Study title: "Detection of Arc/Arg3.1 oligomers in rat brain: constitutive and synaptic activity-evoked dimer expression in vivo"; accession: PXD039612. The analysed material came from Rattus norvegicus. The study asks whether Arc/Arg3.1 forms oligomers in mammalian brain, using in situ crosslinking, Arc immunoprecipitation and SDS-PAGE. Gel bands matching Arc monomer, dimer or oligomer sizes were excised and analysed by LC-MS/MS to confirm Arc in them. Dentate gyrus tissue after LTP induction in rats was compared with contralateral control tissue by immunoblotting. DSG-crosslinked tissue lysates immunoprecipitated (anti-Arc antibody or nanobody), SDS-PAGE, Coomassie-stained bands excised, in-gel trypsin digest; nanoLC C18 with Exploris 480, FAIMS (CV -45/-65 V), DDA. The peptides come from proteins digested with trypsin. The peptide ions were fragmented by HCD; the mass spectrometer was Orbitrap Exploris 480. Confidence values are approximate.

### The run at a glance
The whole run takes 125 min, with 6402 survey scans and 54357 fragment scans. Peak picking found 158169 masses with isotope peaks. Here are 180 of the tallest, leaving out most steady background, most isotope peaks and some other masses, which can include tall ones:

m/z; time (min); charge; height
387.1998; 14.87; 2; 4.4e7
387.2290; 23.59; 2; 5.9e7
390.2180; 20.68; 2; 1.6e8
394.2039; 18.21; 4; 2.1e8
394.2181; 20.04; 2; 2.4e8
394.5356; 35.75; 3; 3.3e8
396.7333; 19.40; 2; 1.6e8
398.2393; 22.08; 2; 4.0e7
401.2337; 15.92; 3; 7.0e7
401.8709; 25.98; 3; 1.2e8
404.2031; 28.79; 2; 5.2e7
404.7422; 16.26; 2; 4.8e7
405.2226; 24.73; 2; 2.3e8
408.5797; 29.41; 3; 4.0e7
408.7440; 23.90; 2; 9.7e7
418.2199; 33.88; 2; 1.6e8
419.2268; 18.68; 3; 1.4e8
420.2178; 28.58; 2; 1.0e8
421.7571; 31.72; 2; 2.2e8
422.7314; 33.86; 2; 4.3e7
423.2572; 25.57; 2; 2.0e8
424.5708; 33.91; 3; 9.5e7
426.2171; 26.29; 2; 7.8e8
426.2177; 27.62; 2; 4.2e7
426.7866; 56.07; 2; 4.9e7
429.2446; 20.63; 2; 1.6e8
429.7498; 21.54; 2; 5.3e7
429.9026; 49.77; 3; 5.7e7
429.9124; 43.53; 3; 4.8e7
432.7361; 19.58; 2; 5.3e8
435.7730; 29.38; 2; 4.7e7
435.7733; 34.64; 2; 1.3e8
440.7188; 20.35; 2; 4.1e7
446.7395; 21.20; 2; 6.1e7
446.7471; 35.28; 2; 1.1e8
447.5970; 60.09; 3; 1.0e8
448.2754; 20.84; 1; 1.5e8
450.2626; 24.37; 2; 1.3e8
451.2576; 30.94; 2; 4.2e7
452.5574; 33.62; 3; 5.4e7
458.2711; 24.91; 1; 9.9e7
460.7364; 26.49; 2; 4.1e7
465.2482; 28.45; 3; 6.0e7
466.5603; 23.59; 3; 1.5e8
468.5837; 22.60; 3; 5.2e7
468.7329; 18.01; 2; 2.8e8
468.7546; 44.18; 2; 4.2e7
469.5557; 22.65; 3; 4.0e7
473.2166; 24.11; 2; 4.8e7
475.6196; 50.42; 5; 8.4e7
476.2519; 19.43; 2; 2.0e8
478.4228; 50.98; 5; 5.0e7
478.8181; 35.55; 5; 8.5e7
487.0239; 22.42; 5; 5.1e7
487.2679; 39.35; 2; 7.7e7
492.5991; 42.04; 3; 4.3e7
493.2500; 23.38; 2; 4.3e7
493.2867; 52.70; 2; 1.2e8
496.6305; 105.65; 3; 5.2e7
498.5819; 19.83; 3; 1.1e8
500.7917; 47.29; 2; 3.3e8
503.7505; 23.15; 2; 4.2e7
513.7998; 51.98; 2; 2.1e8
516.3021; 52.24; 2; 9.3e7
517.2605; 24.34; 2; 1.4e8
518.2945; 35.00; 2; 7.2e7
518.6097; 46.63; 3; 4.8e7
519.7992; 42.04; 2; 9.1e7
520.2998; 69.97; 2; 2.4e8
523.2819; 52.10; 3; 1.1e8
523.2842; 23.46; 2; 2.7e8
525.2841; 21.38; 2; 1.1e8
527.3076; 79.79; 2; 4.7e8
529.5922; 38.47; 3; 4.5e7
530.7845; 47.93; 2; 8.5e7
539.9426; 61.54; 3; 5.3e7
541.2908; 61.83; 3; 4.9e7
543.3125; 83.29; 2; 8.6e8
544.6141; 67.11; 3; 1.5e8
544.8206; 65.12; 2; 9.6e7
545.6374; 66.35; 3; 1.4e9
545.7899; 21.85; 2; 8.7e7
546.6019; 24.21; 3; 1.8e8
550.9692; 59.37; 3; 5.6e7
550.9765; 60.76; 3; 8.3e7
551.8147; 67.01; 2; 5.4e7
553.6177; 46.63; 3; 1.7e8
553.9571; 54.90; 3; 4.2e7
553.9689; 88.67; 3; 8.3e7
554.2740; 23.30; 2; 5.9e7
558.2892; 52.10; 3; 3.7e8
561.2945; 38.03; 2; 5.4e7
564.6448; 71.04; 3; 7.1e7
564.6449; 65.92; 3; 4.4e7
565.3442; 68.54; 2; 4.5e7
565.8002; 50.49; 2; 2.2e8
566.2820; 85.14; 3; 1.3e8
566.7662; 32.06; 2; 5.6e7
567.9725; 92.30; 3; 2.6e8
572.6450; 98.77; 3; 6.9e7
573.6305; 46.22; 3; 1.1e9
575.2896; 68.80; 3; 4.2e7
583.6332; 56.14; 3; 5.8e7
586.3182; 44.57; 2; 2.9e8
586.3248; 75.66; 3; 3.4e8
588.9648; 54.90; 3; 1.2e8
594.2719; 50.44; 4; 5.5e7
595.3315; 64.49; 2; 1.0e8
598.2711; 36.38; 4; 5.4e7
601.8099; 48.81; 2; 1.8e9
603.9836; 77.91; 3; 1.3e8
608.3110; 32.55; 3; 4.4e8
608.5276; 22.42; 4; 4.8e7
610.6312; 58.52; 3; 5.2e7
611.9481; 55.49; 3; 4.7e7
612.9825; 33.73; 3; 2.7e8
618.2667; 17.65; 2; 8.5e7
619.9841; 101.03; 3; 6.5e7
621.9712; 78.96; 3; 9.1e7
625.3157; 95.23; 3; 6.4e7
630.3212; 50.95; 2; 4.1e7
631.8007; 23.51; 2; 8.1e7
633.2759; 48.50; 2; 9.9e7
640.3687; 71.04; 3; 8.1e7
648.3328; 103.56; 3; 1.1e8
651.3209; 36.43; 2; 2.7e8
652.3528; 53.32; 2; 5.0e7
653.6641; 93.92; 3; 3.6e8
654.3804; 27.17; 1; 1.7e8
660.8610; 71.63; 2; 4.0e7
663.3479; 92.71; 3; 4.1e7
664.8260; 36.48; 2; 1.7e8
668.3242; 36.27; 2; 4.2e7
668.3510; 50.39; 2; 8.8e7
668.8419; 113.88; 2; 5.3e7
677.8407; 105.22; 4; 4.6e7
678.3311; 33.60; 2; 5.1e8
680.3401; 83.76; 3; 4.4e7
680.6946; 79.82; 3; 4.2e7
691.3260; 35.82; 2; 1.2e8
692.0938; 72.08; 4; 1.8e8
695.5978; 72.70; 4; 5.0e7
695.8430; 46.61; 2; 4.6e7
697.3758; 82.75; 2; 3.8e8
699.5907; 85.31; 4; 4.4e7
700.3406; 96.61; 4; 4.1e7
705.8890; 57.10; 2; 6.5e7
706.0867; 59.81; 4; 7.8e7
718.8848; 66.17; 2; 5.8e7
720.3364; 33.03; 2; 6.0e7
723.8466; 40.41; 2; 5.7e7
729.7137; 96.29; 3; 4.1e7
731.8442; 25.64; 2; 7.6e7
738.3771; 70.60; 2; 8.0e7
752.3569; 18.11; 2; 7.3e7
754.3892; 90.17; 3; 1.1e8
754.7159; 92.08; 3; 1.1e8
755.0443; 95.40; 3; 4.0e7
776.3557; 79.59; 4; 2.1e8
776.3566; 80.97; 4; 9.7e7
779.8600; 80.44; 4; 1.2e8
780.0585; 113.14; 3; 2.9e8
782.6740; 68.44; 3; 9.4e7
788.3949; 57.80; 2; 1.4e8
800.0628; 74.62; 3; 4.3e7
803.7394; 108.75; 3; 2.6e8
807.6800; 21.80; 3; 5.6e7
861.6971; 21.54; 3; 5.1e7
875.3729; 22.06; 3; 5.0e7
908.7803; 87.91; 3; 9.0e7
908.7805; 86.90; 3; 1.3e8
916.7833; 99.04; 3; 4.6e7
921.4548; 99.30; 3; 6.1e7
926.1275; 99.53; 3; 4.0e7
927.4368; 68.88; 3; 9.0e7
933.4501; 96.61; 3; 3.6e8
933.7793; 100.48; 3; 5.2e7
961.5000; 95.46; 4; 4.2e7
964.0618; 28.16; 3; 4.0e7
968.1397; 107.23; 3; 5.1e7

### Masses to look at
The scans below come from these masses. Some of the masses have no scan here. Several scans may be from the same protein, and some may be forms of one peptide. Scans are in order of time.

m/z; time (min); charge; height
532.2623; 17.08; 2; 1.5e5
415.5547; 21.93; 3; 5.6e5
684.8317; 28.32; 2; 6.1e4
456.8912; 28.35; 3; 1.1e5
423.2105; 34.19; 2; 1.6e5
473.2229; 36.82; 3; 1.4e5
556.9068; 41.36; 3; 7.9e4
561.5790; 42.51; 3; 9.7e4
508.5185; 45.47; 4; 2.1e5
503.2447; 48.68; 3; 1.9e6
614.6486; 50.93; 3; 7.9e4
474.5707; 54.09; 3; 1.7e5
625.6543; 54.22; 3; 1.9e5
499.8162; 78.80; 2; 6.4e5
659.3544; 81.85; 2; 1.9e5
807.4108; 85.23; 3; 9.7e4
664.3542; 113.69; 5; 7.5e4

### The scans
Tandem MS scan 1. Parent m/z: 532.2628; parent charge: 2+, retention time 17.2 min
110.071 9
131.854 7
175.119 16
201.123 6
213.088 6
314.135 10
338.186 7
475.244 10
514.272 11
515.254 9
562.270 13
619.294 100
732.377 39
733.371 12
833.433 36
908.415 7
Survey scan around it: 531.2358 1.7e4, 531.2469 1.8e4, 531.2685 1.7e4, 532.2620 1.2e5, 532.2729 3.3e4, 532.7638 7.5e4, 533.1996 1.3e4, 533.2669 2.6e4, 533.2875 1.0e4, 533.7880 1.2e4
Fragment annotation:
175.119 y1 +R
338.186 y2 +Y
475.244 y3 +H
562.270 y4 +S
619.294 y5 +G
732.377 y6 +L
833.433 y7 +T
213.088 b2-H2O
314.135 b3-H2O
110.071 immonium H
Call: ETTLGSHYR
Match confidence: high, 99%
From: FERM domain-containing protein 8 (Frmd8, Q5U2R3)

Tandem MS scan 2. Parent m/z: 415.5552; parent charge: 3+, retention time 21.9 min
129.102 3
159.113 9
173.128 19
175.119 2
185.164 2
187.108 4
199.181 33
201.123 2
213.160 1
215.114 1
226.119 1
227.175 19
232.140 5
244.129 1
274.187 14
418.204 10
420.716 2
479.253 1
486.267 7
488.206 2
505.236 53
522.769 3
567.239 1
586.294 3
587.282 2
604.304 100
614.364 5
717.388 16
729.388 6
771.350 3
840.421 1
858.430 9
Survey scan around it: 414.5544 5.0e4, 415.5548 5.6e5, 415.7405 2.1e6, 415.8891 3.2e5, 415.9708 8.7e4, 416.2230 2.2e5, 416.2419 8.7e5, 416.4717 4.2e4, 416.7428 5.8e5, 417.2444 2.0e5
Fragment annotation:
175.119 y1 +R
274.187 y2 +V
486.267 y4 +PD
614.364 y5 +K
729.388 y6 +D
858.430 y7 +E
479.253 y8++ +V
522.769 y9++ +S
201.123 b2 +SI
840.421 y7-H2O
420.716 y7-H2O++
173.128 a2
Call: SISVEDKPDVR
Match confidence: high, 99%
From: Stonin-2 (Ston2, D4AB66)
Probably co-isolated: LLVSGEGR (2+, m/z 415.74): b2 227.175, y2 232.140, y4 418.204, y5 505.236, y6 604.304, y7 717.388

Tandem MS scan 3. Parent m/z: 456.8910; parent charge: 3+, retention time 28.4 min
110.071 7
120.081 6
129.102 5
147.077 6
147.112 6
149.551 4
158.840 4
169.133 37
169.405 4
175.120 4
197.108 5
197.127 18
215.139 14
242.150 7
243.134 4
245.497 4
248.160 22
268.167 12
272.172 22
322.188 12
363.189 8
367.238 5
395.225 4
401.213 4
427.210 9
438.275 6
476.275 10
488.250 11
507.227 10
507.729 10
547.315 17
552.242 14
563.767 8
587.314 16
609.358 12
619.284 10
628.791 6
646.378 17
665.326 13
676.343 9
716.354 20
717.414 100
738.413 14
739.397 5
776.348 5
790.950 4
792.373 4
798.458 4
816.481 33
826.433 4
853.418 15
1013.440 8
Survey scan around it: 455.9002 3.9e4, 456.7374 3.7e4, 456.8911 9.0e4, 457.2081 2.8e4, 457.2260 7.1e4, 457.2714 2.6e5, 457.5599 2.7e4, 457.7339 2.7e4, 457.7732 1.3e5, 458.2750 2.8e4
Fragment annotation:
175.120 y1 +R
272.172 y2 +P
401.213 y3 +E
488.250 y4 +S
587.314 y5 +V
716.354 y6 +E
853.418 y7 +H
427.210 y7++
1013.440 y8 +C[Carbamidomethyl]
507.227 y8++
563.767 y9++ +I
243.134 b2 +LE
619.284 y10-H2O++
215.139 a2
110.071 immonium H
507.729 y8++ iso1
Call: LEIC[Carbamidomethyl]HEVSEPR
Match confidence: high, 99%
From: Stonin-2 (Ston2, D4AB66)

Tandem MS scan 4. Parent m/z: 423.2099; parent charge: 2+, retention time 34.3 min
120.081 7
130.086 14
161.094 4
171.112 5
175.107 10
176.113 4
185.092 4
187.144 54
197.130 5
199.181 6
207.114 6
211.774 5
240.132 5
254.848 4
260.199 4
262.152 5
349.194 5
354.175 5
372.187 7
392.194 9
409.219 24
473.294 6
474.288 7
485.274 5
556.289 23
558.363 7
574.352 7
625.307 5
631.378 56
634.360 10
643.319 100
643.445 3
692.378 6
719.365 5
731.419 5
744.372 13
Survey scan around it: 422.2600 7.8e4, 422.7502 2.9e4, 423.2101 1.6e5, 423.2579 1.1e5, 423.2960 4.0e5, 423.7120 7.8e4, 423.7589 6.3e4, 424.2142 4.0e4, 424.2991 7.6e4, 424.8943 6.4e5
Fragment annotation:
262.152 y2 +SR
409.219 y3 +F
556.289 y4 +F
643.319 y5 +S
744.372 y6 +T
392.194 y3-NH3
625.307 y5-H2O
185.092 b2-H2O
175.107 a2
120.081 immonium F
Call: TTSFFSR
Match confidence: high, 99%
From: FERM domain-containing protein 8 (Frmd8, Q5U2R3)

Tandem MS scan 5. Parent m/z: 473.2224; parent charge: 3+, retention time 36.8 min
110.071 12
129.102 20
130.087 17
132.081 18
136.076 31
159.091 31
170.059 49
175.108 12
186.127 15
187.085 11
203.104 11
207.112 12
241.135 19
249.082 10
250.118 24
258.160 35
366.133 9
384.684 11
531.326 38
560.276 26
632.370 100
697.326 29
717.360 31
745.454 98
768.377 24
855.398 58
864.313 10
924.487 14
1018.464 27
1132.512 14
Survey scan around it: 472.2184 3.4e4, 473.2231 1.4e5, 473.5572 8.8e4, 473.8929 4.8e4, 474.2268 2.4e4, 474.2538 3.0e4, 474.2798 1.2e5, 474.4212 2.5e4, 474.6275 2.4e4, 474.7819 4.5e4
Fragment annotation:
560.276 y4
697.326 y5 +H
768.377 y6 +A
384.684 y6++
855.398 y7 +S
1018.464 y8 +Y
1132.512 y9 +N
129.102 y1-H2O
130.087 y1-NH3
258.160 a2
110.071 immonium H
136.076 immonium Y
159.091 immonium W
Call: WVNYSAHYSYK
Match confidence: high, 99%
From: Stonin-2 (Ston2, D4AB66)

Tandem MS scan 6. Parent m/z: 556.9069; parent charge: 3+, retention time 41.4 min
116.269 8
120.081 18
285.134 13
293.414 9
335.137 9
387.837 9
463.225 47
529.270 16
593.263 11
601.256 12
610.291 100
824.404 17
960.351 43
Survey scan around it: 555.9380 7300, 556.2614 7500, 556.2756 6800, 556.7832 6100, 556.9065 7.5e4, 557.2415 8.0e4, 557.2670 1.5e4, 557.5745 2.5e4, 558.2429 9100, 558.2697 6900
Fragment annotation:
463.225 y4
610.291 y5 +F
285.134 b2 +FH
601.256 b5 +GC[Carbamidomethyl]V
960.351 b8 +DED
593.263 y5-NH3
120.081 immonium F
Call: FHGC[Carbamidomethyl]VDEDVFNSSR
Match confidence: fairly high, 90%
From: Stonin-2 (Ston2, D4AB66)

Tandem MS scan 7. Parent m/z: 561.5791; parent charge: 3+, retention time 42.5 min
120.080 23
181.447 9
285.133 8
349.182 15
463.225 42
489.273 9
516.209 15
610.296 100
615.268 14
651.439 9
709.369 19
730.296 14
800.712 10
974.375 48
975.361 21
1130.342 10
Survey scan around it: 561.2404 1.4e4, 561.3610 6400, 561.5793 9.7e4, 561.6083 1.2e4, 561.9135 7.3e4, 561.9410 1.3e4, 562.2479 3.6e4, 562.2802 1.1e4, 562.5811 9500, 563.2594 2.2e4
Compared with scan 6, this peptide measures about 14.02 Da heavier. Shared peaks include that scan's b2, y4 and y5. Shifted by that mass: scan 6's b5 to 615.268, b8 to 974.375.
Fragment annotation:
349.182 y3 +SSR
463.225 y4 +N
610.296 y5 +F
709.369 y6 +V
285.133 b2 +FH
516.209 b4 +GC[Propionamide]
615.268 b5 +V
730.296 b6 +D
974.375 b8 +ED
120.080 immonium F
Call: FHGC[Propionamide]VDEDVFNSSR
Match confidence: medium, 70%
From: Stonin-2 (Ston2, D4AB66), if the peptide is right

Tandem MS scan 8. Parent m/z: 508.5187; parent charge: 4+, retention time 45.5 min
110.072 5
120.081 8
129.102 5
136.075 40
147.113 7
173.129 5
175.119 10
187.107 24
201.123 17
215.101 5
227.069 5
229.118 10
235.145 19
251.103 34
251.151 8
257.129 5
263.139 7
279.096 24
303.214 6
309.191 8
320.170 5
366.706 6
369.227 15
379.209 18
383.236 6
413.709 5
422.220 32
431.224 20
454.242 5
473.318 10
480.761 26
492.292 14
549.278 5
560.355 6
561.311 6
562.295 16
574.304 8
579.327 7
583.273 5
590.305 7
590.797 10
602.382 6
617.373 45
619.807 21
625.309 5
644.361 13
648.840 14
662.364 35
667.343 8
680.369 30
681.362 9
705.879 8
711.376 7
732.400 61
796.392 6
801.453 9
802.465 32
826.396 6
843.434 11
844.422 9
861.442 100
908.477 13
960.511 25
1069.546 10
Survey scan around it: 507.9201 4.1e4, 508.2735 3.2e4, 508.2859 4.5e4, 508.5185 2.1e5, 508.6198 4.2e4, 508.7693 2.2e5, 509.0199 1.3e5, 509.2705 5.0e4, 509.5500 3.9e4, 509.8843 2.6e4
Fragment annotation:
175.119 y1 +R
303.214 y2 +K
473.318 y4 +GI
560.355 y5 +S
617.373 y6 +G
309.191 y6++
732.400 y7 +D
366.706 y7++
861.442 y8 +E
431.224 y8++
960.511 y9 +V
480.761 y9++
562.295 y10++ +Y
619.807 y11++ +D
379.209 b3 +IQH
492.292 b4 +L
579.327 b5 +S
680.369 b6 +T
908.477 b8 +ID
843.434 y8-H2O
844.422 y8-NH3
422.220 y8-H2O++
667.343 y12-H2O++
561.311 b5-H2O
662.364 b6-H2O
173.129 int. LS-CO
201.123 int. LS
229.118 int. ID
235.145 int. YV-CO
251.103 int. DY-CO
251.151 int. HL
263.139 int. YV
279.096 int. DY
110.072 immonium H
136.075 immonium Y
Call: IQHLSTIDYVEDGSGIKR
Match confidence: high, 99%
From: FERM domain-containing protein 8 (Frmd8, Q5U2R3)

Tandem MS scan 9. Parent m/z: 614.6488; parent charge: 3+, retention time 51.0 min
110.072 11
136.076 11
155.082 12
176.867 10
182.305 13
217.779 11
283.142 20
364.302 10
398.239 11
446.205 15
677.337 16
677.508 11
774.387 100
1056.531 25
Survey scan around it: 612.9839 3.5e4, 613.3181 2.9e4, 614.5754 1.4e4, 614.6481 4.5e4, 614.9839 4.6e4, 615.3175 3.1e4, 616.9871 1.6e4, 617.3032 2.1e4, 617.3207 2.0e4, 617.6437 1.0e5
Fragment annotation:
677.337 y6
774.387 y7 +P
1056.531 y10 +PGQ
398.239 b4
155.082 int. GP
283.142 int. QPG
446.205 int. GPYQ
136.076 immonium Y
Call: VQLGPYQPGQPAAC[Carbamidomethyl]TVR
Match confidence: fairly high, 90%
From: FERM domain-containing protein 8 (Frmd8, Q5U2R3)

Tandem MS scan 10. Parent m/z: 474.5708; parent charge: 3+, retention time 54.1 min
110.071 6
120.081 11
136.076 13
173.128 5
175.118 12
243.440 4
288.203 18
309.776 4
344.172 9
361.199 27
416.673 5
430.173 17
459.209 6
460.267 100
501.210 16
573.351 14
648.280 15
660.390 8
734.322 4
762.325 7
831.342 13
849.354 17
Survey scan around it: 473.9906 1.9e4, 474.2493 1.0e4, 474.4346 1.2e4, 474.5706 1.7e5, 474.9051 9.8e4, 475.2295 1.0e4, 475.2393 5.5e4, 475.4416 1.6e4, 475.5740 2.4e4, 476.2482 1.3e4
Fragment annotation:
175.118 y1 +R
361.199 y2 +W
460.267 y3 +V
573.351 y4 +I
660.390 y5 +S
430.173 b3 +YEH
501.210 b4 +A
648.280 b5 +F
762.325 b6 +N
849.354 b7 +S
344.172 y2-NH3
831.342 b7-H2O
734.322 a6
110.071 immonium H
120.081 immonium F
136.076 immonium Y
Call: YEHAFNSIVWR
Match confidence: high, 99%
From: Stonin-2 (Ston2, D4AB66)

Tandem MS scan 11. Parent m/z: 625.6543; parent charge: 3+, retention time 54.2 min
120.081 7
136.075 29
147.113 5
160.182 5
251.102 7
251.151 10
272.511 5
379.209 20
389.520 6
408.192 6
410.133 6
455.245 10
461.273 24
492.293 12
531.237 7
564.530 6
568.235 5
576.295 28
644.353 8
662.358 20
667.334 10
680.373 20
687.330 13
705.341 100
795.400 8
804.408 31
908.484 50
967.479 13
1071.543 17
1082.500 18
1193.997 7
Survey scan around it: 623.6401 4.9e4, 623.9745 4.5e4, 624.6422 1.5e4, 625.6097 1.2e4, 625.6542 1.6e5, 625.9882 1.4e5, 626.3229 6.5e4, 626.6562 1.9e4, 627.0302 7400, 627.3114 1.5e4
Relative to scan 8, this peptide measures about 156.10 Da lighter. Shared peaks include that scan's b3, b4, b6 and b8. Moved by the same mass: scan 8's y2 to 147.113 (y1 here), y6 to 461.273 (y5 here), y7 to 576.295 (y6 here), y8 to 705.341 (y7 here), y9 to 804.408 (y8 here).
Fragment annotation:
147.113 y1 +K
461.273 y5
576.295 y6 +D
705.341 y7 +E
804.408 y8 +V
967.479 y9 +Y
1082.500 y10 +D
379.209 b3 +IQH
492.293 b4 +L
680.373 b6 +ST
908.484 b8 +ID
1071.543 b9 +Y
687.330 y7-H2O
662.358 b6-H2O
251.151 int. HL
136.075 immonium Y
Call: IQHLSTIDYVEDGSGIK
Match confidence: high, 99%
From: FERM domain-containing protein 8 (Frmd8, Q5U2R3)

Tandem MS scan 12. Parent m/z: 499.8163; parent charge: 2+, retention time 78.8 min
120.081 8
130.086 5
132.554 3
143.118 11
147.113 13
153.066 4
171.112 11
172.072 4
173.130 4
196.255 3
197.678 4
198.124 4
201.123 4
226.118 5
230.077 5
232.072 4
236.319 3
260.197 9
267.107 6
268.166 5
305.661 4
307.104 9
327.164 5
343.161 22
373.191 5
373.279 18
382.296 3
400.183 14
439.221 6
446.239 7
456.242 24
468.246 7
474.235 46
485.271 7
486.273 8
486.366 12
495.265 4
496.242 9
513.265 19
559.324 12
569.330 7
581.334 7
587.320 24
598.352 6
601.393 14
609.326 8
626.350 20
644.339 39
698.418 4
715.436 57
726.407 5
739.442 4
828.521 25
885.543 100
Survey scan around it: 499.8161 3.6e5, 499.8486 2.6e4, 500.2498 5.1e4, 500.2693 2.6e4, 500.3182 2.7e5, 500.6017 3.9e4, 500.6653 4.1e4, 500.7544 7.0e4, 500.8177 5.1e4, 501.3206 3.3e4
Fragment annotation:
147.113 y1 +K
260.197 y2 +I
373.279 y3 +L
486.366 y4 +I
601.393 y5 +D
715.436 y6 +N
828.521 y7 +L
885.543 y8 +G
171.112 b2 +LG
513.265 b5 +LND
626.350 b6 +I
739.442 b7 +L
130.086 y1-NH3
496.242 b5-NH3
609.326 b6-NH3
143.118 a2
485.271 a5
230.077 int. ND
343.161 int. LND
400.183 int. GLND
Call: LGLNDILIK
Match confidence: high, 99%
From: Stonin-2 (Ston2, D4AB66)

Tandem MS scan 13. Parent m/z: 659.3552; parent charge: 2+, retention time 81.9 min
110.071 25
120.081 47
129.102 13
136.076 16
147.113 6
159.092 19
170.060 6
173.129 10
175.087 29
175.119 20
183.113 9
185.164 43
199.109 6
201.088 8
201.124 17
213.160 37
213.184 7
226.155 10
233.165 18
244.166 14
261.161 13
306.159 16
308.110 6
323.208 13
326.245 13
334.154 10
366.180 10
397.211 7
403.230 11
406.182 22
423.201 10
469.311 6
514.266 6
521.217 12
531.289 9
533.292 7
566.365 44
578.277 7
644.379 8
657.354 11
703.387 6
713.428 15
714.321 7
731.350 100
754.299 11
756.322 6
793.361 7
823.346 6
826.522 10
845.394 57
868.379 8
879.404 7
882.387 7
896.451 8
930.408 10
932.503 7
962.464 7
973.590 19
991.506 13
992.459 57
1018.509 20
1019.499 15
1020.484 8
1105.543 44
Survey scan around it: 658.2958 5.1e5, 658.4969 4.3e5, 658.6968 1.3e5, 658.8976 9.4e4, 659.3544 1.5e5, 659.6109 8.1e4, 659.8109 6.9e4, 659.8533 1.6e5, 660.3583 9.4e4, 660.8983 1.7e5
Fragment annotation:
175.119 y1 +R
521.217 y4 +DAC[Carbamidomethyl]
731.350 y6 +PL
366.180 y6++
845.394 y7 +N
423.201 y7++
992.459 y8 +F
1105.543 y9 +L
213.160 b2 +VI
326.245 b3 +L
714.321 y6-NH3
185.164 a2
233.165 int. LF-CO
261.161 int. LF
397.211 int. PLDA
120.081 immonium F
Call: VILFNPLDAC[Carbamidomethyl]R
Match confidence: high, 99%
From: Stonin-2 (Ston2, D4AB66)

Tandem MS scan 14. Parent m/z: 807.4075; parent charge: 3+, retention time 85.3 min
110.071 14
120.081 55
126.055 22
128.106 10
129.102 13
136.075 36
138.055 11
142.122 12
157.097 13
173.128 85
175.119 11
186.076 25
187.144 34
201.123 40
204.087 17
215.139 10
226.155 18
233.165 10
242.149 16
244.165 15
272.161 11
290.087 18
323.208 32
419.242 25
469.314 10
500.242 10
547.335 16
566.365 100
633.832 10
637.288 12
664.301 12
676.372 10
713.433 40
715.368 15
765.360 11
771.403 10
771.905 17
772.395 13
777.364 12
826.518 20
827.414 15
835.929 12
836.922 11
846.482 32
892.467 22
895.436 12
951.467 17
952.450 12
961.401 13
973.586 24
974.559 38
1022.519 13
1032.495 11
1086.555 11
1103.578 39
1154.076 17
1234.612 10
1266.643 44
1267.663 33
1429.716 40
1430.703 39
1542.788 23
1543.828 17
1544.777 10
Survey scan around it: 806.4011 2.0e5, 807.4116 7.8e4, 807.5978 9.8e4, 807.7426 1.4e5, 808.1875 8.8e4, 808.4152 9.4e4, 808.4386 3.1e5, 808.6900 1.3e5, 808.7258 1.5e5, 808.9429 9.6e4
Fragment annotation:
175.119 y1 +R
419.242 y3 +PF
547.335 y4 +K
676.372 y5 +E
846.482 y7 +GL
974.559 y8 +Q
1103.578 y9 +E
1266.643 y10 +Y
633.832 y10++
1429.716 y11 +Y
715.368 y11++
1542.788 y12 +L
771.905 y12++
835.929 y13++ +Q
892.467 y14++ +L
1154.076 y19++
215.139 b2 +LT
637.288 b6
1086.555 y9-NH3
827.414 y13-NH3++
187.144 a2
120.081 immonium F
136.075 immonium Y
Call: LTDSGYLQLYYEQGLEKPFR
Match confidence: high, 99%
From: Stonin-2 (Ston2, D4AB66)

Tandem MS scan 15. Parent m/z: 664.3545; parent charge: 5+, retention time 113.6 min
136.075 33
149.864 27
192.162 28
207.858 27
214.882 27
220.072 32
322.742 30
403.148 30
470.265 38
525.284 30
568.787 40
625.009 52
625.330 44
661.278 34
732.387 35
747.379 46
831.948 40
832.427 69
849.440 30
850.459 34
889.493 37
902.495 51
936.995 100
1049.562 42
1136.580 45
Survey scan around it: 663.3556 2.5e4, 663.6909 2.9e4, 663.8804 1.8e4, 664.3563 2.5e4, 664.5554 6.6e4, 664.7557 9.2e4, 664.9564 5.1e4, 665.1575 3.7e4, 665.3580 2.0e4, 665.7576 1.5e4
Fragment annotation:
849.440 y7
1049.562 y9 +SI
525.284 y9++
1136.580 y10 +S
568.787 y10++
625.330 y11++ +L
936.995 y17++
625.009 y17+++
470.265 b5
732.387 b7 +VY
403.148 int. ADDT
136.075 immonium Y
Call: AADVLVYLADDTVVPLAVENLSSISAHELHR
Match confidence: low, 60%
From: FERM domain-containing protein 8 (Frmd8, Q5U2R3), if the peptide is right

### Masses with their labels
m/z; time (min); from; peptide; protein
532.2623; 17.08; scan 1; ETTLGSHYR; Frmd8
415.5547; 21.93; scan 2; SISVEDKPDVR; Ston2
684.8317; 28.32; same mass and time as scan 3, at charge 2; LEIC[Carbamidomethyl]HEVSEPR; Ston2
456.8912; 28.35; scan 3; LEIC[Carbamidomethyl]HEVSEPR; Ston2
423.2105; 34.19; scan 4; TTSFFSR; Frmd8
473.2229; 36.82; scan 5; WVNYSAHYSYK; Ston2
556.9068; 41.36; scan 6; FHGC[Carbamidomethyl]VDEDVFNSSR; Ston2
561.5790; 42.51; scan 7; FHGC[Propionamide]VDEDVFNSSR (uncertain); Ston2, if the peptide is right
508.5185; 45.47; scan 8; IQHLSTIDYVEDGSGIKR; Frmd8
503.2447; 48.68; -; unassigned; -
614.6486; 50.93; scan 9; VQLGPYQPGQPAAC[Carbamidomethyl]TVR; Frmd8
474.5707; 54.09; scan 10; YEHAFNSIVWR; Ston2
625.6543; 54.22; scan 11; IQHLSTIDYVEDGSGIK; Frmd8
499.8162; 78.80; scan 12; LGLNDILIK; Ston2
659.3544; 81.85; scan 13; VILFNPLDAC[Carbamidomethyl]R; Ston2
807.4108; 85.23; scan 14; LTDSGYLQLYYEQGLEKPFR; Ston2
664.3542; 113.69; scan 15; AADVLVYLADDTVVPLAVENLSSISAHELHR (uncertain); Frmd8, if the peptide is right

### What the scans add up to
- Scans 1, 4, 8, 9 and 11: 5 peptides of FERM domain-containing protein 8 (Frmd8, Q5U2R3). These scans cover residues 178-194, 248-256, 415-432 and 438-444 of its 466 residues. Scan 15 may belong here too.
- Scans 2, 3, 5, 6, 10, 12, 13 and 14: 8 peptides of Stonin-2 (Ston2, D4AB66). These scans cover residues 450-469, 473-483, 610-618, 644-668, 781-791, 846-856 and 858-868 of its 895 residues. Scan 7 may belong here too.